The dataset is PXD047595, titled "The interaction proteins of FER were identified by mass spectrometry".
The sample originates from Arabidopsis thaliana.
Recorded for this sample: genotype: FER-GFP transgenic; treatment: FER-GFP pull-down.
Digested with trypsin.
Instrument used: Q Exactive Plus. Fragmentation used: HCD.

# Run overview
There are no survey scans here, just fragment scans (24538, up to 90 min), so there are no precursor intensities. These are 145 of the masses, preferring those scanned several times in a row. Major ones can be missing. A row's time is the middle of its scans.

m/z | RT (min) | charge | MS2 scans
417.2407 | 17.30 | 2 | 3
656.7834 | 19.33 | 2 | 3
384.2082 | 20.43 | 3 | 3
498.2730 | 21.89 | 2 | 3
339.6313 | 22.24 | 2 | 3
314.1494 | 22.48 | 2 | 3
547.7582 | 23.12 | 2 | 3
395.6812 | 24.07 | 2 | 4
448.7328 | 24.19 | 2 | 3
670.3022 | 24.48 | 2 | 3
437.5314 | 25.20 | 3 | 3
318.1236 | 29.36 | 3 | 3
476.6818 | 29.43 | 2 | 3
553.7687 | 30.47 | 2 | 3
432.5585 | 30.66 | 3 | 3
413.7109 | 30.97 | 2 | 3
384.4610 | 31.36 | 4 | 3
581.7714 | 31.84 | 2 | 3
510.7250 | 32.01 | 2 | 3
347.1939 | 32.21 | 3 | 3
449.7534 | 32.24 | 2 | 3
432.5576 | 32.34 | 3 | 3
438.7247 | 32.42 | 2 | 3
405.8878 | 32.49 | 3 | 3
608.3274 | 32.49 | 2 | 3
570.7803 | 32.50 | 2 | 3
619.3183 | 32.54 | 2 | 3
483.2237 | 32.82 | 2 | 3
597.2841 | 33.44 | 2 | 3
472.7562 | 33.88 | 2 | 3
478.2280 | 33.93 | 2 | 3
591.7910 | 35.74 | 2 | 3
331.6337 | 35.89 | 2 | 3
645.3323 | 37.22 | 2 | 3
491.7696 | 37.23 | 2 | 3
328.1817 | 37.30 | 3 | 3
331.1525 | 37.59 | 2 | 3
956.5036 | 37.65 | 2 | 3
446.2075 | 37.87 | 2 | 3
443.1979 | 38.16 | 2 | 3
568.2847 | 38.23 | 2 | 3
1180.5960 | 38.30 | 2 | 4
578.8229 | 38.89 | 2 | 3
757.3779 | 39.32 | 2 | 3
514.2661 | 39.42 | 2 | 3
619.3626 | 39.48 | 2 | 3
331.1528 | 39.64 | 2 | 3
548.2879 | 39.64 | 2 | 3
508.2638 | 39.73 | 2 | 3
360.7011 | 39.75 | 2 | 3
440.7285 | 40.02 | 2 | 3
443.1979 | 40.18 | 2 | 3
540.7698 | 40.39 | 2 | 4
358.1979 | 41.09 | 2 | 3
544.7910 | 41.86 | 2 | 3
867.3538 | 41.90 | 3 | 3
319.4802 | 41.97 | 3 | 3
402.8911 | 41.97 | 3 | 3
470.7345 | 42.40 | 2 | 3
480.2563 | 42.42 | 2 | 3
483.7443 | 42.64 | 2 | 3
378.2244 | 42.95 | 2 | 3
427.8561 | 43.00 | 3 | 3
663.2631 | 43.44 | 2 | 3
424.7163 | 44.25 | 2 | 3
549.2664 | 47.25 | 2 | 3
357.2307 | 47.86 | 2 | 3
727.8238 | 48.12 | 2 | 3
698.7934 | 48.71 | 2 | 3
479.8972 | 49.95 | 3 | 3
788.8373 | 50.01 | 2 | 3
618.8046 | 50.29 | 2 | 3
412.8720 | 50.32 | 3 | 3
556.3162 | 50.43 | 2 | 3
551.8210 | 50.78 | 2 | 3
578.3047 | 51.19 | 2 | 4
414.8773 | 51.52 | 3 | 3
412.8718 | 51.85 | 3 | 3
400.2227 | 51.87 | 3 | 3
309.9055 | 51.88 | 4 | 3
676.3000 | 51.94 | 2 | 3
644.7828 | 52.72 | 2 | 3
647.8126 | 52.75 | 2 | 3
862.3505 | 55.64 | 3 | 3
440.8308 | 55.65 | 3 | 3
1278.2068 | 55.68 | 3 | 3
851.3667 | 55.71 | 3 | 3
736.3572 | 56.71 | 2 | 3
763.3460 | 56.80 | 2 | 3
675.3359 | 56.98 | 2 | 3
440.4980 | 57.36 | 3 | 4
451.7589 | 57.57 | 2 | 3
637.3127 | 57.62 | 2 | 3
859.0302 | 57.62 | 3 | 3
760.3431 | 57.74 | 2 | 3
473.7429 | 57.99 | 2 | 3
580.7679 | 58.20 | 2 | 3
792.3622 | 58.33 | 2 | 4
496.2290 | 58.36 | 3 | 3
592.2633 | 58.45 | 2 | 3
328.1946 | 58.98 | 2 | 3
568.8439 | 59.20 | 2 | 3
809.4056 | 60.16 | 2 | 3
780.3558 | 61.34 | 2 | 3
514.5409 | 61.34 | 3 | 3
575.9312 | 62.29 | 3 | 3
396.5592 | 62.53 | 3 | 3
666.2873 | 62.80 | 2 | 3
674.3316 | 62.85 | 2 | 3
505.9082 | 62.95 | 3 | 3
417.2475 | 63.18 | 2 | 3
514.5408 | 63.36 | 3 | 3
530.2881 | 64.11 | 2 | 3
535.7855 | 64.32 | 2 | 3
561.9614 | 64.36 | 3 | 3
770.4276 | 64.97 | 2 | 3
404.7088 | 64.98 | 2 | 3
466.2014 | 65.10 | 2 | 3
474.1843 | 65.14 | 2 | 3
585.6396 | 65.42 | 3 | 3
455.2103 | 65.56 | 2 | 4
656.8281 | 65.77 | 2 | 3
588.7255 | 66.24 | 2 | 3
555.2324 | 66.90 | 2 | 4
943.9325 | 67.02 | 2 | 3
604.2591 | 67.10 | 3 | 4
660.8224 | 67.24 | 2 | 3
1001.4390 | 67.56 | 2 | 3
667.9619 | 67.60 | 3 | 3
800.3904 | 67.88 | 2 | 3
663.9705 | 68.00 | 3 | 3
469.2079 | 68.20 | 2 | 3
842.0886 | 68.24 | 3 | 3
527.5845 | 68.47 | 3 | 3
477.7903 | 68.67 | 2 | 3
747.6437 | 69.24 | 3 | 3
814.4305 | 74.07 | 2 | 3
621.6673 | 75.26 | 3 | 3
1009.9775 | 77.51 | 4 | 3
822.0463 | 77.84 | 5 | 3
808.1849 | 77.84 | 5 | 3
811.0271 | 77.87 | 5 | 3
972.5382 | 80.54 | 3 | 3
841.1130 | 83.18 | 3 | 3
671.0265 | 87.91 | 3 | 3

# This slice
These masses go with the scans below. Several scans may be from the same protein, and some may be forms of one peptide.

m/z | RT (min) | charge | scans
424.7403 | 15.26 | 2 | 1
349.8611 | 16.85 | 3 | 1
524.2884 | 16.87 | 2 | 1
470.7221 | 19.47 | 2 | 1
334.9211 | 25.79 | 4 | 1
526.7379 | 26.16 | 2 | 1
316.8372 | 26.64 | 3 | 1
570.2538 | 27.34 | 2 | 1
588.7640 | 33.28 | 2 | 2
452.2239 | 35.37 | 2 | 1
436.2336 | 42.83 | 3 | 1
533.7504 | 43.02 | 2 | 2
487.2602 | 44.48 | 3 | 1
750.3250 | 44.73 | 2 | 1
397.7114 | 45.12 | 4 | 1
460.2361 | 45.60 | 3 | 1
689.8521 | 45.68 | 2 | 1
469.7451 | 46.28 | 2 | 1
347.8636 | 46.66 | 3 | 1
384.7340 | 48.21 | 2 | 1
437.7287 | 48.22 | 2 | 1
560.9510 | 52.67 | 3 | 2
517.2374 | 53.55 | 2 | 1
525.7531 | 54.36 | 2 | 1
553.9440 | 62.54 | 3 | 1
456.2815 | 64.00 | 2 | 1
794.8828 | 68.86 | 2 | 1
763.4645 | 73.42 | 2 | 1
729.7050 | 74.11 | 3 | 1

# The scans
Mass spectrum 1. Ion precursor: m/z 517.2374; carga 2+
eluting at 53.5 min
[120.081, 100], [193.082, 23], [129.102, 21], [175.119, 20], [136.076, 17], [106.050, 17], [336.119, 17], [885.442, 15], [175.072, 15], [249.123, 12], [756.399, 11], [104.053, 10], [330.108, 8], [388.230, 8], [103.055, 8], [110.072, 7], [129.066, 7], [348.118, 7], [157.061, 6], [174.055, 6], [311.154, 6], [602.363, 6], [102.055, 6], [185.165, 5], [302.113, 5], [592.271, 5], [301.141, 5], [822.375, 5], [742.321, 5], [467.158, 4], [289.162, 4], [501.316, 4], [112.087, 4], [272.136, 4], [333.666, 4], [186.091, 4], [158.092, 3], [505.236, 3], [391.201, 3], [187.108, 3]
Fragment matches: 106.050 y1; 193.082 y2; 391.201 b3; 742.321 b6; 175.072 y2-H2O; 187.108 VS internal; 336.119 DGY internal; 467.158 DGYM internal; 104.053 M immonium; 120.081 F immonium; 136.076 Y immonium
Top hit: FKDGYMVSS (high, 98%)

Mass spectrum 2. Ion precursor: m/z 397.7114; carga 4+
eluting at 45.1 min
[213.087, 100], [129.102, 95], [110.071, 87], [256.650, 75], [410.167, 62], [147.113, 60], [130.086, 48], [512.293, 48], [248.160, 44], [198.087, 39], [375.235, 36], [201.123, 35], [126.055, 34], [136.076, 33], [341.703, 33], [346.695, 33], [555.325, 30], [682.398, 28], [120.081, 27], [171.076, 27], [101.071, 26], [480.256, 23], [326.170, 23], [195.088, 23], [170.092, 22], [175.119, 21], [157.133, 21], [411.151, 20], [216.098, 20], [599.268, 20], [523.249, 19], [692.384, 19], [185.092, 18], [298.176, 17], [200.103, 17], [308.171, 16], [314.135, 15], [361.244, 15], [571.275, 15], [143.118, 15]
Fragment matches: 147.113 y1; 248.160 y2; 361.244 y3; 555.325 y5; 692.384 y6; 346.695 y6 2+; 216.098 b2; 129.102 y1-H2O; 130.086 y1-NH3; 480.256 y9-NH3 2+; 198.087 b2-H2O; 410.167 b4-H2O; 411.151 b4-NH3; 523.249 b5-H2O; 101.071 a1; 185.092 SP internal; 195.088 HG internal; 200.103 AQ internal; 213.087 PD internal; 308.171 GHL internal; 326.170 PDI internal; 110.071 H immonium
Top hit: QSPDIAQGVHGHLTK (fairly high, 90%)

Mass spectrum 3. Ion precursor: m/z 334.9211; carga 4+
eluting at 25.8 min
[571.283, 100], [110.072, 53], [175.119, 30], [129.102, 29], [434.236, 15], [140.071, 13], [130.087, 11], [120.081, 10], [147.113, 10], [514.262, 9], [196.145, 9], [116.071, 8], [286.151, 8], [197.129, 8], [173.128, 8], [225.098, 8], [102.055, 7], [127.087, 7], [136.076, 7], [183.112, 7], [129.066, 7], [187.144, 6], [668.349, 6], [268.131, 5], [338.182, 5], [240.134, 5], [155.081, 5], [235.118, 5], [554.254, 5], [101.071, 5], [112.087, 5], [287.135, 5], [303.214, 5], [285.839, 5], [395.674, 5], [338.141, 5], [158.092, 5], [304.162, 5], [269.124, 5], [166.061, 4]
Fragment matches: 175.119 y1; 434.236 y4; 286.151 y5 2+; 668.349 y6; 158.092 y1-NH3; 102.055 a1; 225.098 SH internal; 235.118 PH internal; 110.072 H immonium; 112.087 R-NH3 immonium
Top hit: ETSHTLPHSATR (fairly high, 90%)

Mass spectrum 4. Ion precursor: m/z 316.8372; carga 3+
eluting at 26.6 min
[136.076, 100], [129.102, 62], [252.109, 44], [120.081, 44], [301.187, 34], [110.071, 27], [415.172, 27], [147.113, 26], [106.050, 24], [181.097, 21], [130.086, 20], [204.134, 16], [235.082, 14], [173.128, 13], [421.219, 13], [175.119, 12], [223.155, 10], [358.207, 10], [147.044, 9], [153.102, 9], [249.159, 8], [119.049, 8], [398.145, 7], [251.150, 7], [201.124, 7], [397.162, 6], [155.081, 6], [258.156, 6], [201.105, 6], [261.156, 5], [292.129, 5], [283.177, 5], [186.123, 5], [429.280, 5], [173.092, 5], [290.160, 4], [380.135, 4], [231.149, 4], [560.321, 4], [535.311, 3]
Fragment matches: 147.113 y1; 204.134 y2; 301.187 y3; 429.280 y4; 560.321 y5; 292.129 b2; 129.102 y1-H2O; 130.086 y1-NH3; 186.123 y2-H2O; 283.177 y3-H2O; 136.076 Y immonium
Top hit: YQPMKPGK (high, 99%)

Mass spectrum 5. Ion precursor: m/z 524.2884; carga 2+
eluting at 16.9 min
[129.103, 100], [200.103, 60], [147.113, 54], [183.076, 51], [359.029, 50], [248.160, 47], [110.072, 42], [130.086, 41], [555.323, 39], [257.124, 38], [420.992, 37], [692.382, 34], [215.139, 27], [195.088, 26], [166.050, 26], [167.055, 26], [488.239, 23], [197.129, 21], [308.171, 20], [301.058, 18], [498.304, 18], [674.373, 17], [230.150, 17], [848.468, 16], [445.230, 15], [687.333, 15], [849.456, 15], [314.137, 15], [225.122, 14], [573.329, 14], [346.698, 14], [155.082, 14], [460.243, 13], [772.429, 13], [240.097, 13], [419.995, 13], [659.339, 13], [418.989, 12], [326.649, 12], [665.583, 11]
Relative to scan 2, the neutral mass is about 540.25 Da lighter. Shared peaks include that scan's y1, y2, y5, y6 and y6 2+.
Fragment matches: 147.113 y1; 248.160 y2; 498.304 y4; 555.323 y5; 692.382 y6; 346.698 y6 2+; 848.468 y8; 200.103 b2; 257.124 b3; 687.333 b7; 129.103 y1-H2O; 130.086 y1-NH3; 230.150 y2-H2O; 674.373 y6-H2O; 183.076 b2-NH3; 240.097 b3-NH3; 659.339 a7; 195.088 HG internal; 197.129 LT-H2O internal; 215.139 LT internal; 308.171 GHL internal; 445.230 HGHL internal; 110.072 H immonium
Top hit: AQGVHGHLTK (high, 99%)

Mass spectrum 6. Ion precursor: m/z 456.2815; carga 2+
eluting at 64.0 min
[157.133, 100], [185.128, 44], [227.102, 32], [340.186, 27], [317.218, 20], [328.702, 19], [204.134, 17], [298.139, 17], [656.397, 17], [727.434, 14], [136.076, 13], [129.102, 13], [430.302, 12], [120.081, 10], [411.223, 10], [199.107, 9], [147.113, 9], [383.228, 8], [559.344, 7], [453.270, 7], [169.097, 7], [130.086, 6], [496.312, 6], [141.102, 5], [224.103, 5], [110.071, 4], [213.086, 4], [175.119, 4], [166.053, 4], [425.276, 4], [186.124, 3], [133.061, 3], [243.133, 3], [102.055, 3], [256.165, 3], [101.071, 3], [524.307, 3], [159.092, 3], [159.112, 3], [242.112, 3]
Fragment matches: 147.113 y1; 204.134 y2; 317.218 y3; 430.302 y4; 559.344 y5; 656.397 y6; 328.702 y6 2+; 727.434 y7; 185.128 b2; 256.165 b3; 129.102 y1-H2O; 130.086 y1-NH3; 186.124 y2-H2O; 157.133 a2; 141.102 AP-CO internal; 169.097 AP internal; 199.107 PE-CO internal; 227.102 PE internal; 243.133 EI internal; 298.139 APE internal; 340.186 PEI internal; 411.223 IAPE internal; 453.270 PEIL internal; 102.055 E immonium
Top hit: AIAPEILGK (high, 99%)

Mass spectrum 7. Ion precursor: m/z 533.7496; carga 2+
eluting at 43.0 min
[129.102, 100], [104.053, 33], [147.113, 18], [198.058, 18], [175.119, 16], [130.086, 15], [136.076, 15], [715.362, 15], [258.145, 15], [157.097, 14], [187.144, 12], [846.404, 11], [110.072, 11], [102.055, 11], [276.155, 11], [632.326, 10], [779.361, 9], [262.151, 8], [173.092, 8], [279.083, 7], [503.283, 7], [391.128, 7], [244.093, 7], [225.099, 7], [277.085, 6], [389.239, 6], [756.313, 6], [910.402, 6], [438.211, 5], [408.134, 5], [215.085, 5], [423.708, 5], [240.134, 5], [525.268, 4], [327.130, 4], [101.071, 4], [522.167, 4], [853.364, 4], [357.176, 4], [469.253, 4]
Fragment matches: 147.113 y1; 276.155 y2; 389.239 y3; 503.283 y4; 632.326 y5; 779.361 y6; 910.402 y7; 157.097 b2; 130.086 y1-NH3; 258.145 y2-H2O; 715.362 y6-CH4SO; 846.404 y7-CH4SO; 129.102 a2; 244.093 EN internal; 277.085 M[Oxidation]E internal; 279.083 MM[Oxidation] internal; 357.176 ENI internal; 391.128 M[Oxidation]EN internal; 522.167 MM[Oxidation]EN internal; 102.055 E immonium; 104.053 M immonium
Top hit: GVMM[Oxidation]ENIEK (fairly high, 95%)

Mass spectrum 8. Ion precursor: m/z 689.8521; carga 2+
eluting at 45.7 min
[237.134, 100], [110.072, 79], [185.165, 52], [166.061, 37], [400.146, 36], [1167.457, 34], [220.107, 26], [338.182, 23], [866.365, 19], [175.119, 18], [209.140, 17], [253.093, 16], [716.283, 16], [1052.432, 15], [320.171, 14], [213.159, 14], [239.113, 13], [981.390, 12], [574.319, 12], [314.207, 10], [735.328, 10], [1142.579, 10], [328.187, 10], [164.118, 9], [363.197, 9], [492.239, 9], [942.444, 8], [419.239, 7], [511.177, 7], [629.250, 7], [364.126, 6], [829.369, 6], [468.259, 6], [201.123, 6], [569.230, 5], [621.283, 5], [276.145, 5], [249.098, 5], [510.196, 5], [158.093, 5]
Fragment matches: 400.146 y3; 629.250 y5; 716.283 y6; 829.369 y7; 942.444 y8; 237.134 b2; 338.182 b3; 510.196 y4-H2O; 511.177 y4-NH3; 320.171 b3-H2O; 419.239 b4-H2O; 209.140 a2; 185.165 VL-CO internal; 201.123 TV internal; 213.159 VL internal; 239.113 HT internal; 253.093 HD internal; 314.207 TVL internal; 110.072 H immonium
Top hit: VHTVLISTQHDE (high, 99%)

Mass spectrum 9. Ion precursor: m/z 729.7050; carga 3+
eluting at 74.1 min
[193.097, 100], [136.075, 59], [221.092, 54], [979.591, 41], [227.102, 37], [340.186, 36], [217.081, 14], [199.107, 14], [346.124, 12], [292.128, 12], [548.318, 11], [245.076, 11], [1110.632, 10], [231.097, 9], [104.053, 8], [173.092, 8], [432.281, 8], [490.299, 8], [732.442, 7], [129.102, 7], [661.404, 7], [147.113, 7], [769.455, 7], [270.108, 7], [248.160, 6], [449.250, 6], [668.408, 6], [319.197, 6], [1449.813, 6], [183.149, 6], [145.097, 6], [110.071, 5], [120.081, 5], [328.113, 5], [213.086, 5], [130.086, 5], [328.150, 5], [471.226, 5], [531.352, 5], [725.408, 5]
Fragment matches: 147.113 y1; 248.160 y2; 319.197 y3; 432.281 y4; 531.352 y5; 668.408 y6; 769.455 y7; 979.591 y9; 490.299 y9 2+; 1110.632 y10; 1449.813 y13; 725.408 y13 2+; 221.092 b2; 292.128 b3; 129.102 y1-H2O; 130.086 y1-NH3; 193.097 a2; 145.097 AT-CO internal; 173.092 AT internal; 199.107 TP internal; 213.086 ET-H2O internal; 217.081 TD internal; 227.102 PE internal; 231.097 ET internal; 245.076 DE internal; 328.113 TDE-H2O internal; 328.150 ETP internal; 340.186 PEL internal; 346.124 TDE internal; 449.250 PLTH internal; 471.226 PELM internal; 548.318 PLTHV internal; 661.404 PLTHVL internal; 104.053 M immonium; 110.071 H immonium; 136.075 Y immonium
Top hit: GYATDETPELMPLTHVLATK (high, 99%)

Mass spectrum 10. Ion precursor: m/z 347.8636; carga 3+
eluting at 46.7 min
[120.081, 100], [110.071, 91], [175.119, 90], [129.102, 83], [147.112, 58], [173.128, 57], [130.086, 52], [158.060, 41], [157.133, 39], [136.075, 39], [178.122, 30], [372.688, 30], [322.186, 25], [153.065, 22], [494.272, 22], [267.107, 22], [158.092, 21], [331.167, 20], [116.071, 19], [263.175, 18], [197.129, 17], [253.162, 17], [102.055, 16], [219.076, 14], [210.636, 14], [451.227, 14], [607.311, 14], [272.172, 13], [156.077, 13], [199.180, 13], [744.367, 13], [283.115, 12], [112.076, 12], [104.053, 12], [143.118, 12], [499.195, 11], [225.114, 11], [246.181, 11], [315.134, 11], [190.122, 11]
Fragment matches: 147.112 y1; 246.181 y2; 607.311 y5; 744.367 y6; 372.688 y6 2+; 129.102 y1-H2O; 130.086 y1-NH3; 157.133 a2; 322.186 AIH internal; 451.227 AIHE internal; 499.195 HETM internal; 102.055 E immonium; 104.053 M immonium; 110.071 H immonium
Top hit: IAIHETMVK (high, 98%)

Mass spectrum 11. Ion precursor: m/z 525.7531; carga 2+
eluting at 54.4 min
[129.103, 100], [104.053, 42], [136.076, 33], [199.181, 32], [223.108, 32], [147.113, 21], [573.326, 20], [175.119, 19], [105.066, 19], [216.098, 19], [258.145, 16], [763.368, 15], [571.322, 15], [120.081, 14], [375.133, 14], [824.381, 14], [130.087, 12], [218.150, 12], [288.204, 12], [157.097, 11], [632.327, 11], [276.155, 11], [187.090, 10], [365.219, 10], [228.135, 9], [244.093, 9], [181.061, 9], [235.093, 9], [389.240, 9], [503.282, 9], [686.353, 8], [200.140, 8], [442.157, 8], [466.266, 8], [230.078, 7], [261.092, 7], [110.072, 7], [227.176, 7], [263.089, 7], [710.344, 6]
Relative to scan 7, this peptide measures about 15.99 Da lighter. Shared peaks include that scan's b2, y1, y2, y3, y4 and y5. Moved by the same mass: that scan's y6 to 763.368.
Fragment matches: 147.113 y1; 276.155 y2; 389.240 y3; 503.282 y4; 632.327 y5; 763.368 y6; 157.097 b2; 130.087 y1-NH3; 258.145 y2-H2O; 129.103 a2; 200.140 NI-CO internal; 216.098 EN-CO internal; 228.135 NI internal; 235.093 MM-CO internal; 244.093 EN internal; 261.092 ME internal; 263.089 MM internal; 375.133 MEN internal; 104.053 M immonium
Top hit: GVMMENIEK (high, 99%)

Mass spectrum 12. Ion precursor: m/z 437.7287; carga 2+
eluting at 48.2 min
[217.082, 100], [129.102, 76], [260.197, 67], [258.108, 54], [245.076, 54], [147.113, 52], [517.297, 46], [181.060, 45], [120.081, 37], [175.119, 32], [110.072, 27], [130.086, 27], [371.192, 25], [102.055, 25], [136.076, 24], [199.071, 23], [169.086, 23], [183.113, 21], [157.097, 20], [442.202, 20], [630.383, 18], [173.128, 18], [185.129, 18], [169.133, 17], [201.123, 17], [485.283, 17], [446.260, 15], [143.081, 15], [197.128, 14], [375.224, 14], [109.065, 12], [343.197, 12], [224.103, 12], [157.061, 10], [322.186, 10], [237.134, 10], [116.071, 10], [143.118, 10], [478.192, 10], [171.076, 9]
Fragment matches: 147.113 y1; 260.197 y2; 375.224 y3; 446.260 y4; 517.297 y5; 630.383 y6; 245.076 b2; 129.102 y1-H2O; 130.086 y1-NH3; 217.082 a2; 258.108 AAD internal; 371.192 IAAD internal; 102.055 E immonium
Top hit: DEIAADLK (high, 99%)

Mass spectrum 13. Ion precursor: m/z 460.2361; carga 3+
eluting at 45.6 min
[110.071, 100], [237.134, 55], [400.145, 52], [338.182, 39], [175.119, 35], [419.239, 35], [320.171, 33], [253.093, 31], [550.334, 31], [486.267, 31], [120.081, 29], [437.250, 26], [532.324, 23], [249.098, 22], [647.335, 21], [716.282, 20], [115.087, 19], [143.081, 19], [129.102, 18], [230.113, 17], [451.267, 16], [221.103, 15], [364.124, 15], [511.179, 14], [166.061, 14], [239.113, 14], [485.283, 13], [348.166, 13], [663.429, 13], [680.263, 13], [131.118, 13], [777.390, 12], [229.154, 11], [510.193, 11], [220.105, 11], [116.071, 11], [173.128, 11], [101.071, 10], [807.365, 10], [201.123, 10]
The same neutral mass as scan 8, at another charge and at about the same time. The peaks in common include that scan's b2, b3, y3 and y6.
Fragment matches: 400.145 y3; 716.282 y6; 237.134 b2; 338.182 b3; 437.250 b4; 550.334 b5; 510.193 y4-H2O; 511.179 y4-NH3; 320.171 b3-H2O; 419.239 b4-H2O; 532.324 b5-H2O; 173.128 TV-CO internal; 201.123 TV internal; 221.103 HT-H2O internal; 230.113 TQ internal; 239.113 HT internal; 253.093 HD internal; 451.267 HTVL internal; 101.071 Q immonium; 110.071 H immonium
Top hit: VHTVLISTQHDE (high, 99%)

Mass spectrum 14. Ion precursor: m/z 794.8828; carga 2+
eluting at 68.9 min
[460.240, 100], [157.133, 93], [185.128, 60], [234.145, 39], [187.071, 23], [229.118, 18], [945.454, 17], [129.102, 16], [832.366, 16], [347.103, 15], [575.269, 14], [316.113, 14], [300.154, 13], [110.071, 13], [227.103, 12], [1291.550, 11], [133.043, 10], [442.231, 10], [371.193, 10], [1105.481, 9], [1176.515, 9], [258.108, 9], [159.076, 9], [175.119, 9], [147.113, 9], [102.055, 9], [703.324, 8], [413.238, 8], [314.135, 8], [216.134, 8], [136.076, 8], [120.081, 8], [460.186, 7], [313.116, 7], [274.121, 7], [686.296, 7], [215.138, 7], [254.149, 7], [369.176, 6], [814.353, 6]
Fragment matches: 147.113 y1; 234.145 y2; 460.240 y4; 575.269 y5; 703.324 y6; 832.366 y7; 945.454 y8; 1105.481 y9; 1176.515 y10; 1291.550 y11; 185.128 b2; 413.238 b4; 129.102 y1-H2O; 216.134 y2-H2O; 442.231 y4-H2O; 686.296 y6-NH3; 814.353 y7-H2O; 157.133 a2; 159.076 DA-CO internal; 187.071 DA internal; 227.103 PE internal; 229.118 LD internal; 258.108 EQ internal; 274.121 C[Carbamidomethyl]L internal; 300.154 LDA internal; 314.135 PES internal; 347.103 DAC[Carbamidomethyl] internal; 371.193 LEQ internal; 460.186 LDAC[Carbamidomethyl] internal; 102.055 E immonium; 133.043 C(cam) immonium
Top hit: AILDAC[Carbamidomethyl]LEQDPESK (high, 99%)

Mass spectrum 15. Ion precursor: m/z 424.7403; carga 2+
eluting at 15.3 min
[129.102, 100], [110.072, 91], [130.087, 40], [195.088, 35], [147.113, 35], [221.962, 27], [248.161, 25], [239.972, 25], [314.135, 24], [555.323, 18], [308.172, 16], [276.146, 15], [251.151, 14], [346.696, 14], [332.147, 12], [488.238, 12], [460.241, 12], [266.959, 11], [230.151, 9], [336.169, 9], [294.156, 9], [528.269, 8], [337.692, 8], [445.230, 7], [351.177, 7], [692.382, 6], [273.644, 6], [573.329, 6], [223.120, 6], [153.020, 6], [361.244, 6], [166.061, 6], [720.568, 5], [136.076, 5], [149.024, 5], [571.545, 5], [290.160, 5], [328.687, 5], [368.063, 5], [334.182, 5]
Against scan 5, the neutral mass is about 199.10 Da lighter. Recurring here: that scan's y1, y2, y5, y6 and y6 2+. Moved by the same mass: that scan's b7 to 488.238 (b5 here).
Fragment matches: 147.113 y1; 248.161 y2; 361.244 y3; 555.323 y5; 692.382 y6; 346.696 y6 2+; 294.156 b3; 351.177 b4; 488.238 b5; 130.087 y1-NH3; 230.151 y2-H2O; 337.692 y6-H2O 2+; 276.146 b3-H2O; 129.102 a2; 460.241 a5; 195.088 HG internal; 251.151 HL internal; 308.172 GHL internal; 332.147 HGH internal; 445.230 HGHL internal; 110.072 H immonium
Top hit: GVHGHLTK (high, 99%)

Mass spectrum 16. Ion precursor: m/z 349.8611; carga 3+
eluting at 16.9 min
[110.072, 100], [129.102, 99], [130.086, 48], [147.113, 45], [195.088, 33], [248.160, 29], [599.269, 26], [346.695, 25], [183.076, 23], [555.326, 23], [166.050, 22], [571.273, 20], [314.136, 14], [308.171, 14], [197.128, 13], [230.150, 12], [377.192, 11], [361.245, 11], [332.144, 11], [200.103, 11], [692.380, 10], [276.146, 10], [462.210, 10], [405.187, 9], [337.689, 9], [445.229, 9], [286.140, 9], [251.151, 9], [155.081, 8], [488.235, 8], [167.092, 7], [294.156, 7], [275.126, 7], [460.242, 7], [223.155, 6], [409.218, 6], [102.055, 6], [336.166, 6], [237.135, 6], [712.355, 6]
Same neutral mass as scan 5, at another charge and at about the same time. Shared peaks include scan 5's b2, y1, y2, y5, y6 and y6 2+.
Fragment matches: 147.113 y1; 248.160 y2; 361.245 y3; 555.326 y5; 692.380 y6; 346.695 y6 2+; 200.103 b2; 129.102 y1-H2O; 130.086 y1-NH3; 230.150 y2-H2O; 337.689 y6-H2O 2+; 183.076 b2-NH3; 167.092 HG-CO internal; 195.088 HG internal; 223.155 HL-CO internal; 237.135 VH internal; 251.151 HL internal; 294.156 GVH internal; 308.171 GHL internal; 332.144 HGH internal; 409.218 GHLT internal; 445.229 HGHL internal; 110.072 H immonium
Top hit: AQGVHGHLTK (high, 99%)

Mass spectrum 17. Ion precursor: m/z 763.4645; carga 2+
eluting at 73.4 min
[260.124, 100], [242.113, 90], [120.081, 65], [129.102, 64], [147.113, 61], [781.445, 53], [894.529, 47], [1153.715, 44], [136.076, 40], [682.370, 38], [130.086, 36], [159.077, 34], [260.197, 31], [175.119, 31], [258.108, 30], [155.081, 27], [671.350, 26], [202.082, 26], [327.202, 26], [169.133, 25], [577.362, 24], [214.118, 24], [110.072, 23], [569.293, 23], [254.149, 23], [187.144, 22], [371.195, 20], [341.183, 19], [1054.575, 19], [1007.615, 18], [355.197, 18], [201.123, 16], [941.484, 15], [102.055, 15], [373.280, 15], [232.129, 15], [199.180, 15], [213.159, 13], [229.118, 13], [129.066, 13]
Fragment matches: 147.113 y1; 260.197 y2; 373.280 y3; 1153.715 y10; 577.362 y10 2+; 159.077 b2; 260.124 b3; 941.484 b9; 1054.575 b10; 129.102 y1-H2O; 130.086 y1-NH3; 242.113 b3-H2O; 355.197 b4-H2O; 232.129 a3; 341.183 PDK internal; 569.293 PDKDI internal
Top hit: TGTIPDKDILVLIK (high, 99%)

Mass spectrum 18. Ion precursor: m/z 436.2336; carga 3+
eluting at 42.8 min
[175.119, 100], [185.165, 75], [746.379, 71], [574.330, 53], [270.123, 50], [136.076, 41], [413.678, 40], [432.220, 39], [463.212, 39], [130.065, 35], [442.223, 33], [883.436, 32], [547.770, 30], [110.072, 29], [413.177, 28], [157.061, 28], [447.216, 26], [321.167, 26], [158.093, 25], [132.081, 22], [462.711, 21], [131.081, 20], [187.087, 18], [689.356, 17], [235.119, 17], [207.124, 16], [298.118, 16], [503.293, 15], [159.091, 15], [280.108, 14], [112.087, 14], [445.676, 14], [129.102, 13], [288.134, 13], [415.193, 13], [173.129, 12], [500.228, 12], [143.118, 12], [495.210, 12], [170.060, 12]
Fragment matches: 175.119 y1; 503.293 y5; 574.330 y6; 689.356 y7; 746.379 y8; 883.436 y9; 442.223 y9 2+; 547.770 y12 2+; 158.093 y1-NH3; 185.165 a2; 207.124 PH-CO internal; 235.119 PH internal; 110.072 H immonium; 112.087 R-NH3 immonium
Top hit: VIGGPHGDAGLTGR (high, 99%)

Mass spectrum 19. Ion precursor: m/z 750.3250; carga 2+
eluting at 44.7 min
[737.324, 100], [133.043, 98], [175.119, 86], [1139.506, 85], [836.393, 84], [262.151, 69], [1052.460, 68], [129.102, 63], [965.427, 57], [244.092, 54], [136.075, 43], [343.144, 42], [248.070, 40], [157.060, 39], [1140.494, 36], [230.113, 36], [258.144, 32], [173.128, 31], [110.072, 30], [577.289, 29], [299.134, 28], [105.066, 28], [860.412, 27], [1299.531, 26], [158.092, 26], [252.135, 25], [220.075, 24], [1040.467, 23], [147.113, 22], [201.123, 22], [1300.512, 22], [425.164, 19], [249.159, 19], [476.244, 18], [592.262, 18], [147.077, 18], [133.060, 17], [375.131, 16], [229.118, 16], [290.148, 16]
Fragment matches: 175.119 y1; 476.244 y4; 577.289 y5; 737.324 y6; 836.393 y7; 965.427 y8; 1052.460 y9; 1139.506 y10; 1299.531 y11; 201.123 b2; 158.092 y1-NH3; 343.144 b3-H2O; 173.128 a2; 220.075 SC[Carbamidomethyl]-CO internal; 229.118 EV internal; 248.070 SC[Carbamidomethyl] internal; 133.043 C(cam) immonium
Top hit: LSC[Carbamidomethyl]SSEVC[Carbamidomethyl]TATER (high, 99%)

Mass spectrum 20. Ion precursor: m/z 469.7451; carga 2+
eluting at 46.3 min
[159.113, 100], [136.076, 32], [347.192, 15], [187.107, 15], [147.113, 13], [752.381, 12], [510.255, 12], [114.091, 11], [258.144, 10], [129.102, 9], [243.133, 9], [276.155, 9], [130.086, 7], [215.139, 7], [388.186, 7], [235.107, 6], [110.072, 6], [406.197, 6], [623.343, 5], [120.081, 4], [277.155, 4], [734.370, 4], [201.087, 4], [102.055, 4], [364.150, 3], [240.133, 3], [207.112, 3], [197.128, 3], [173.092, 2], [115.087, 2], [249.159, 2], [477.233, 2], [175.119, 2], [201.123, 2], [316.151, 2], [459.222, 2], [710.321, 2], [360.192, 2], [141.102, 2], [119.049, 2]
Fragment matches: 147.113 y1; 276.155 y2; 347.192 y3; 510.255 y4; 623.343 y5; 752.381 y6; 187.107 b2; 316.151 b3; 129.102 y1-H2O; 130.086 y1-NH3; 258.144 y2-H2O; 734.370 y6-H2O; 159.113 a2; 173.092 AE-CO internal; 201.087 AE internal; 207.112 YA-CO internal; 215.139 EL-CO internal; 235.107 YA internal; 243.133 EL internal; 249.159 LY-CO internal; 277.155 LY internal; 364.150 YAE internal; 388.186 ELY-H2O internal; 406.197 ELY internal; 477.233 ELYA internal; 102.055 E immonium; 136.076 Y immonium
Top hit: SVELYAEK (high, 99%)

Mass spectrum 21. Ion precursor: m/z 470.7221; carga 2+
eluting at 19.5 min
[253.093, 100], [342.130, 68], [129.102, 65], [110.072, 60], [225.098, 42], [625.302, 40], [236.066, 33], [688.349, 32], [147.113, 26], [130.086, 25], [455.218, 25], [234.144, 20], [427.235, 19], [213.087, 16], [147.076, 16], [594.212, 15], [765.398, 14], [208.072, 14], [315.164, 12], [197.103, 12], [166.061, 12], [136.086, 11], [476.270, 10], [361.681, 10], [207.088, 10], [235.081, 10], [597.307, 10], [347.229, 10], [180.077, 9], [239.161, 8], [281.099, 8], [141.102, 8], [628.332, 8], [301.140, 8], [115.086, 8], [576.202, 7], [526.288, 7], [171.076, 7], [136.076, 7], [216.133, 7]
Fragment matches: 147.113 y1; 234.144 y2; 347.229 y3; 476.270 y4; 688.349 y6; 253.093 b2; 594.212 b5; 129.102 y1-H2O; 130.086 y1-NH3; 216.133 y2-H2O; 235.081 b2-H2O; 576.202 b5-H2O; 225.098 a2; 213.087 PD internal; 342.130 PDE internal; 110.072 H immonium
Top hit: DHPDEISK (high, 99%)

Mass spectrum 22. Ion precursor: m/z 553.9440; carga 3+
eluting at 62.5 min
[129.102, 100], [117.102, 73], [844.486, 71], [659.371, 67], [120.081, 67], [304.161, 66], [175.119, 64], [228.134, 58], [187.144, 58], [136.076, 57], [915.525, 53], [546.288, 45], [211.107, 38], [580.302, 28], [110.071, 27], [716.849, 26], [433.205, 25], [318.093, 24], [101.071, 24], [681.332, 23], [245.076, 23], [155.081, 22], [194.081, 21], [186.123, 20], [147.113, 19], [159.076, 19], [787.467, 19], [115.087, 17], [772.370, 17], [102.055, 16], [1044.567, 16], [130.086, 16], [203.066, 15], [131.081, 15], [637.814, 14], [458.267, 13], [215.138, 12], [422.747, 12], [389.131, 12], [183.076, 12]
Fragment matches: 175.119 y1; 304.161 y2; 433.205 y3; 546.288 y4; 659.371 y5; 787.467 y6; 844.486 y7; 422.747 y7 2+; 915.525 y8; 458.267 y8 2+; 1044.567 y9; 580.302 y10 2+; 637.814 y11 2+; 681.332 y12 2+; 716.849 y13 2+; 228.134 b2; 772.370 y14-NH3 2+; 211.107 b2-NH3; 131.081 AS-CO internal; 159.076 AS internal; 186.123 GK internal; 203.066 SD internal; 245.076 DE internal; 318.093 SDD internal; 389.131 ASDD internal; 101.071 Q immonium; 102.055 E immonium
Top hit: VQASDDEAGKLLEER (high, 99%)

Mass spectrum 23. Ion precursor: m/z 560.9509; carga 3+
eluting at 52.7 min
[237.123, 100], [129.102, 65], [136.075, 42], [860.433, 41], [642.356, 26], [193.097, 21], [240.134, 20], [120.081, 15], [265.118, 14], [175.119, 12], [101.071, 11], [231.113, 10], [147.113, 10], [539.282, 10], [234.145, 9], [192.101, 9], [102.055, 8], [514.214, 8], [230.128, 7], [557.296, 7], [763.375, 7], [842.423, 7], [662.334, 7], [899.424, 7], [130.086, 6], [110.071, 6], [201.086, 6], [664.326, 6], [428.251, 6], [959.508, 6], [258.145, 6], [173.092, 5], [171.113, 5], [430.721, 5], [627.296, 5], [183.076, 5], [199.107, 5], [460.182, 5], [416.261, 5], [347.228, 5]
Fragment matches: 147.113 y1; 234.145 y2; 347.228 y3; 662.334 y6; 763.375 y7; 860.433 y8; 430.721 y8 2+; 959.508 y9; 265.118 b2; 129.102 y1-H2O; 130.086 y1-NH3; 230.128 y4-NH3 2+; 842.423 y8-H2O; 237.123 a2; 171.113 PT-CO internal; 173.092 EA-CO internal; 183.076 EA-H2O internal; 199.107 PT internal; 201.086 EA internal; 240.134 EK-H2O internal; 258.145 EK internal; 428.251 AEKV internal; 514.214 PTGEE internal; 627.296 PTGEEL internal; 102.055 E immonium; 136.075 Y immonium
Top hit: TYEAEKVPTGEELSK (high, 99%)

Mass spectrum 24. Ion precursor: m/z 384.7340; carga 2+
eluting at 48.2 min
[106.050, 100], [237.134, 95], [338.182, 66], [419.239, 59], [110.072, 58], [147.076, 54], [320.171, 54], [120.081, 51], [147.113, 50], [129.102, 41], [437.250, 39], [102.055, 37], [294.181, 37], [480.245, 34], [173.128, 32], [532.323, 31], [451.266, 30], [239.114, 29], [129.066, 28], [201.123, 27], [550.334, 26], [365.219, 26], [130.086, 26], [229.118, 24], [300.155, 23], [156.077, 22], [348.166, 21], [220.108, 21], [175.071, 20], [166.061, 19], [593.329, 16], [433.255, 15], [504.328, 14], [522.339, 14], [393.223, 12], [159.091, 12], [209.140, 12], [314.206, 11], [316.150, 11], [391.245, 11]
Relative to scan 13, the neutral mass is about 610.23 Da lighter. Shared peaks include that scan's b2, b3, b4 and b5. Shifted by that mass: that scan's y6 to 106.050 (y1 here).
Fragment matches: 106.050 y1; 237.134 b2; 338.182 b3; 437.250 b4; 550.334 b5; 201.123 y2-H2O; 314.206 y3-H2O; 320.171 b3-H2O; 419.239 b4-H2O; 209.140 a2; 522.339 a5; 239.114 HT internal; 451.266 HTVL internal; 110.072 H immonium
Top hit: VHTVLIS (high, 98%)

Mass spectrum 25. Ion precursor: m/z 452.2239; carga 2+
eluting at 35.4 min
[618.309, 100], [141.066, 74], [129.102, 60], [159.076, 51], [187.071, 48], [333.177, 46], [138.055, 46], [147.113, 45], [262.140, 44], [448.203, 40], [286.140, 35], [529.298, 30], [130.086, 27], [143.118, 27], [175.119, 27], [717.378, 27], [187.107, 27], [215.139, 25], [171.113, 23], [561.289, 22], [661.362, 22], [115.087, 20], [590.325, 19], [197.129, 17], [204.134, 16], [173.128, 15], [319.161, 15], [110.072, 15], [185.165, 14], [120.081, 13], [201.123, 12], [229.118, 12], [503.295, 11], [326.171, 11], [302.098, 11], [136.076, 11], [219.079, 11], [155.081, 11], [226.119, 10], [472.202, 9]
Fragment matches: 147.113 y1; 262.140 y2; 333.177 y3; 448.203 y4; 561.289 y5; 618.309 y6; 717.378 y7; 187.071 b2; 286.140 b3; 129.102 y1-H2O; 130.086 y1-NH3; 159.076 a2; 143.118 GL-CO internal; 171.113 GL internal; 201.123 LD-CO internal; 229.118 LD internal; 302.098 DAD internal
Top hit: ADVGLDADK (high, 99%)

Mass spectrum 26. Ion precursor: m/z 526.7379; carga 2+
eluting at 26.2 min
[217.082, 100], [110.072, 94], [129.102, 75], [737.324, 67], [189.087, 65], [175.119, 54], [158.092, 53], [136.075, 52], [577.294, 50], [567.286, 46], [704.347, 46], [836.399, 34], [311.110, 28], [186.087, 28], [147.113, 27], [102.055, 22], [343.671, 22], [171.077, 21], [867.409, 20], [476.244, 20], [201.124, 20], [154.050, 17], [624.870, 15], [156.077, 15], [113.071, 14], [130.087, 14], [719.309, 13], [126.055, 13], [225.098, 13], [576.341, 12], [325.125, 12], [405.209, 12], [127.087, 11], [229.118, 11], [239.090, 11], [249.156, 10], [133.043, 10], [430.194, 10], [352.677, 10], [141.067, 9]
Against scan 19, this peptide measures about 447.17 Da lighter. The peaks in common include that scan's y1, y4, y5, y6 and y7.
Fragment matches: 175.119 y1; 405.209 y3; 476.244 y4; 577.294 y5; 737.324 y6; 836.399 y7; 217.082 b2; 158.092 y1-NH3; 719.309 y6-H2O; 189.087 a2; 102.055 E immonium; 133.043 C(cam) immonium
Top hit: SEVC[Carbamidomethyl]TATER (high, 99%)

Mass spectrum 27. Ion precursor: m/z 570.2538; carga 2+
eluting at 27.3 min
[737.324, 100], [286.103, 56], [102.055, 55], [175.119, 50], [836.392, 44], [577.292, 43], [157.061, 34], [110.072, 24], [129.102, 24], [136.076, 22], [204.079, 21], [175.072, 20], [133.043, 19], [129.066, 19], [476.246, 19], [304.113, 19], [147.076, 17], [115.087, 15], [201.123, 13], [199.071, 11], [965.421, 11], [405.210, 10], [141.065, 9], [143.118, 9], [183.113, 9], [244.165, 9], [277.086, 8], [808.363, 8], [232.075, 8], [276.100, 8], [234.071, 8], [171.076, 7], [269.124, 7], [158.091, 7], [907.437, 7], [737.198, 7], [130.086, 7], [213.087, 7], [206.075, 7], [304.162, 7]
Relative to scan 26, the neutral mass is about 87.03 Da heavier. Shared peaks include that scan's y1, y3, y4, y5, y6 and y7. Moved by the same mass: scan 26's b2 to 304.113 (b3 here).
Fragment matches: 175.119 y1; 304.162 y2; 405.210 y3; 476.246 y4; 577.292 y5; 737.324 y6; 836.392 y7; 175.072 b2; 304.113 b3; 158.091 y1-NH3; 157.061 b2-H2O; 286.103 b3-H2O; 147.076 a2; 102.055 E immonium; 133.043 C(cam) immonium
Top hit: SSEVC[Carbamidomethyl]TATER (high, 99%)

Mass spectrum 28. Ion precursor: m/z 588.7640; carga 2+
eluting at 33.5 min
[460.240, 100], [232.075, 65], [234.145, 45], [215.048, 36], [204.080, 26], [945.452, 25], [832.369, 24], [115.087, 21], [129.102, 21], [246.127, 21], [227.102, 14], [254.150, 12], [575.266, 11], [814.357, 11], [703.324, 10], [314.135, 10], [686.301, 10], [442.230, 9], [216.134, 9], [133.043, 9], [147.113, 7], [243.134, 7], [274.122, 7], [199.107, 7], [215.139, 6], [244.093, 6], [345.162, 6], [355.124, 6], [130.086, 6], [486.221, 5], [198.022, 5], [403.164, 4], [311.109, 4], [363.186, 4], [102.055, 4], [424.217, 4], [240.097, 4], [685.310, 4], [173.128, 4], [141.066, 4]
Relative to scan 14, the neutral mass is about 412.24 Da lighter. Recurring here: scan 14's y1, y2, y4, y5, y6, y7 and y8.
Fragment matches: 147.113 y1; 234.145 y2; 363.186 y3; 460.240 y4; 575.266 y5; 703.324 y6; 832.369 y7; 945.452 y8; 232.075 b2; 345.162 b3; 129.102 y1-H2O; 130.086 y1-NH3; 216.134 y2-H2O; 442.230 y4-H2O; 685.310 y6-H2O; 686.301 y6-NH3; 814.357 y7-H2O; 204.080 a2; 199.107 PE-CO internal; 215.139 LE-CO internal; 227.102 PE internal; 243.134 LE internal; 244.093 QD internal; 246.127 C[Carbamidomethyl]L-CO internal; 274.122 C[Carbamidomethyl]L internal; 314.135 PES internal; 403.164 C[Carbamidomethyl]LE internal; 486.221 LEQD internal; 102.055 E immonium; 133.043 C(cam) immonium
Top hit: AC[Carbamidomethyl]LEQDPESK (high, 99%)

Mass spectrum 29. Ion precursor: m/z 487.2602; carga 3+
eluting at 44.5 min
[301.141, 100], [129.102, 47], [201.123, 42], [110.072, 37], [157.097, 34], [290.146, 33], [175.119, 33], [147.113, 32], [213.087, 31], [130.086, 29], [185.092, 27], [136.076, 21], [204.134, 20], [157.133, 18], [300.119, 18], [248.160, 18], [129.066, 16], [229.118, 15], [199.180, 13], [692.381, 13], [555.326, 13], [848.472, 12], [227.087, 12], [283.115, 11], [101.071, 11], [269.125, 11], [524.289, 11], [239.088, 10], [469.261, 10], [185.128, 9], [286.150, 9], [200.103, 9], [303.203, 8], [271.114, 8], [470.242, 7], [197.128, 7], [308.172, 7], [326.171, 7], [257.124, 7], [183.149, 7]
Compared with scan 2, the neutral mass is about 128.06 Da lighter. The peaks in common include that scan's y1, y2, y5 and y6.
Fragment matches: 147.113 y1; 248.160 y2; 555.326 y5; 692.381 y6; 848.472 y8; 524.289 y10 2+; 185.092 b2; 300.119 b3; 129.102 y1-H2O; 130.086 y1-NH3; 157.097 a2; 257.124 AQG internal; 308.172 GHL internal; 326.171 PDI internal; 101.071 Q immonium; 110.072 H immonium
Top hit: SPDIAQGVHGHLTK (high, 99%)

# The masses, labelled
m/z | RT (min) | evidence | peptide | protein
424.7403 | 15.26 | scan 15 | GVHGHLTK | METK3 (or a close relative)
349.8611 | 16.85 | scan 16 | AQGVHGHLTK | METK3 (or a close relative)
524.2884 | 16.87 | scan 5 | AQGVHGHLTK | METK3 (or a close relative)
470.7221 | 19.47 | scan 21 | DHPDEISK | VAMP721 (or a close relative)
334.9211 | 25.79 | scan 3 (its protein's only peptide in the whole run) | ETSHTLPHSATR | PAL1 (rests on one peptide)
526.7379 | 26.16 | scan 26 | SEVC[Carbamidomethyl]TATER | Endoplasmic reticulum transmembrane protein (A0A178W9L1)
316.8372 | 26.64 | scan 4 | YQPMKPGK | RPS20A
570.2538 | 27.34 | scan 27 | SSEVC[Carbamidomethyl]TATER | Endoplasmic reticulum transmembrane protein (A0A178W9L1)
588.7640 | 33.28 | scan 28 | AC[Carbamidomethyl]LEQDPESK | METK3 (or a close relative)
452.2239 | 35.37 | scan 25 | ADVGLDADK | METK3
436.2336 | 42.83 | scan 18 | VIGGPHGDAGLTGR | METK3 (or a close relative)
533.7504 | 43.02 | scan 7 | GVMM[Oxidation]ENIEK | VAMP721 (or a close relative)
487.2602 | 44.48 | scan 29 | SPDIAQGVHGHLTK | METK3 (or a close relative)
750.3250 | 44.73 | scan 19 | LSC[Carbamidomethyl]SSEVC[Carbamidomethyl]TATER | Endoplasmic reticulum transmembrane protein (A0A178W9L1)
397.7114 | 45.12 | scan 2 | QSPDIAQGVHGHLTK | METK3 (or a close relative)
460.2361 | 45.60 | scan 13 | VHTVLISTQHDE | METK3 (or a close relative)
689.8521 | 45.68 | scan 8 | VHTVLISTQHDE | METK3 (or a close relative)
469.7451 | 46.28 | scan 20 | SVELYAEK | RPS3B (or a close relative)
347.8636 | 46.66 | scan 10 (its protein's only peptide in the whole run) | IAIHETMVK | ALPHA-ADR (or a close relative) (rests on one peptide)
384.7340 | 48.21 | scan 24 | VHTVLIS | METK3 (or a close relative)
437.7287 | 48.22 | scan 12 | DEIAADLK | METK3 (or a close relative)
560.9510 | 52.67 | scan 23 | TYEAEKVPTGEELSK | ACA8
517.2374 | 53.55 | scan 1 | FKDGYMVSS | RPS3B (or a close relative)
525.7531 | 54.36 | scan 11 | GVMMENIEK | VAMP721 (or a close relative)
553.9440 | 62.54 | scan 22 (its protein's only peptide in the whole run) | VQASDDEAGKLLEER | At2g25520 (rests on one peptide)
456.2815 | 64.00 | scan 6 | AIAPEILGK | LHCA3
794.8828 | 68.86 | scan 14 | AILDAC[Carbamidomethyl]LEQDPESK | METK3 (or a close relative)
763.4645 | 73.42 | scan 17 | TGTIPDKDILVLIK | METK3
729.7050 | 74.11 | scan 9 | GYATDETPELMPLTHVLATK | METK3 (or a close relative)

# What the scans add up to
- Scans 1 and 20: 2 peptides of Small ribosomal subunit protein uS3y (RPS3B, Q9M339). These scans cover residues 83-90 and 152-160 of its 249 residues. Each could also come from a close relative.
- Scans 2, 5, 8, 9, 12, 13, 14, 15, 16, 17, 18, 24, 25, 28 and 29: 13 peptides of S-adenosylmethionine synthase 3 (METK3, Q9SJL8). These scans cover residues 26-39, 81-89, 99-113, 128-147, 188-199, 204-211, 239-252 and 325-338 of its 390 residues. 11 of the peptides could also come from a close relative.
- Scans 7, 11 and 21: 2 peptides of Vesicle-associated membrane protein 721 (VAMP721, Q9ZTW3). These scans cover residues 123-130 and 143-151 of its 219 residues. Each could also come from a close relative.
- Scans 19, 26 and 27: 3 peptides of Endoplasmic reticulum transmembrane protein (AXX17_At1g42540, A0A178W9L1). These scans cover residues 67-79 of its 129 residues.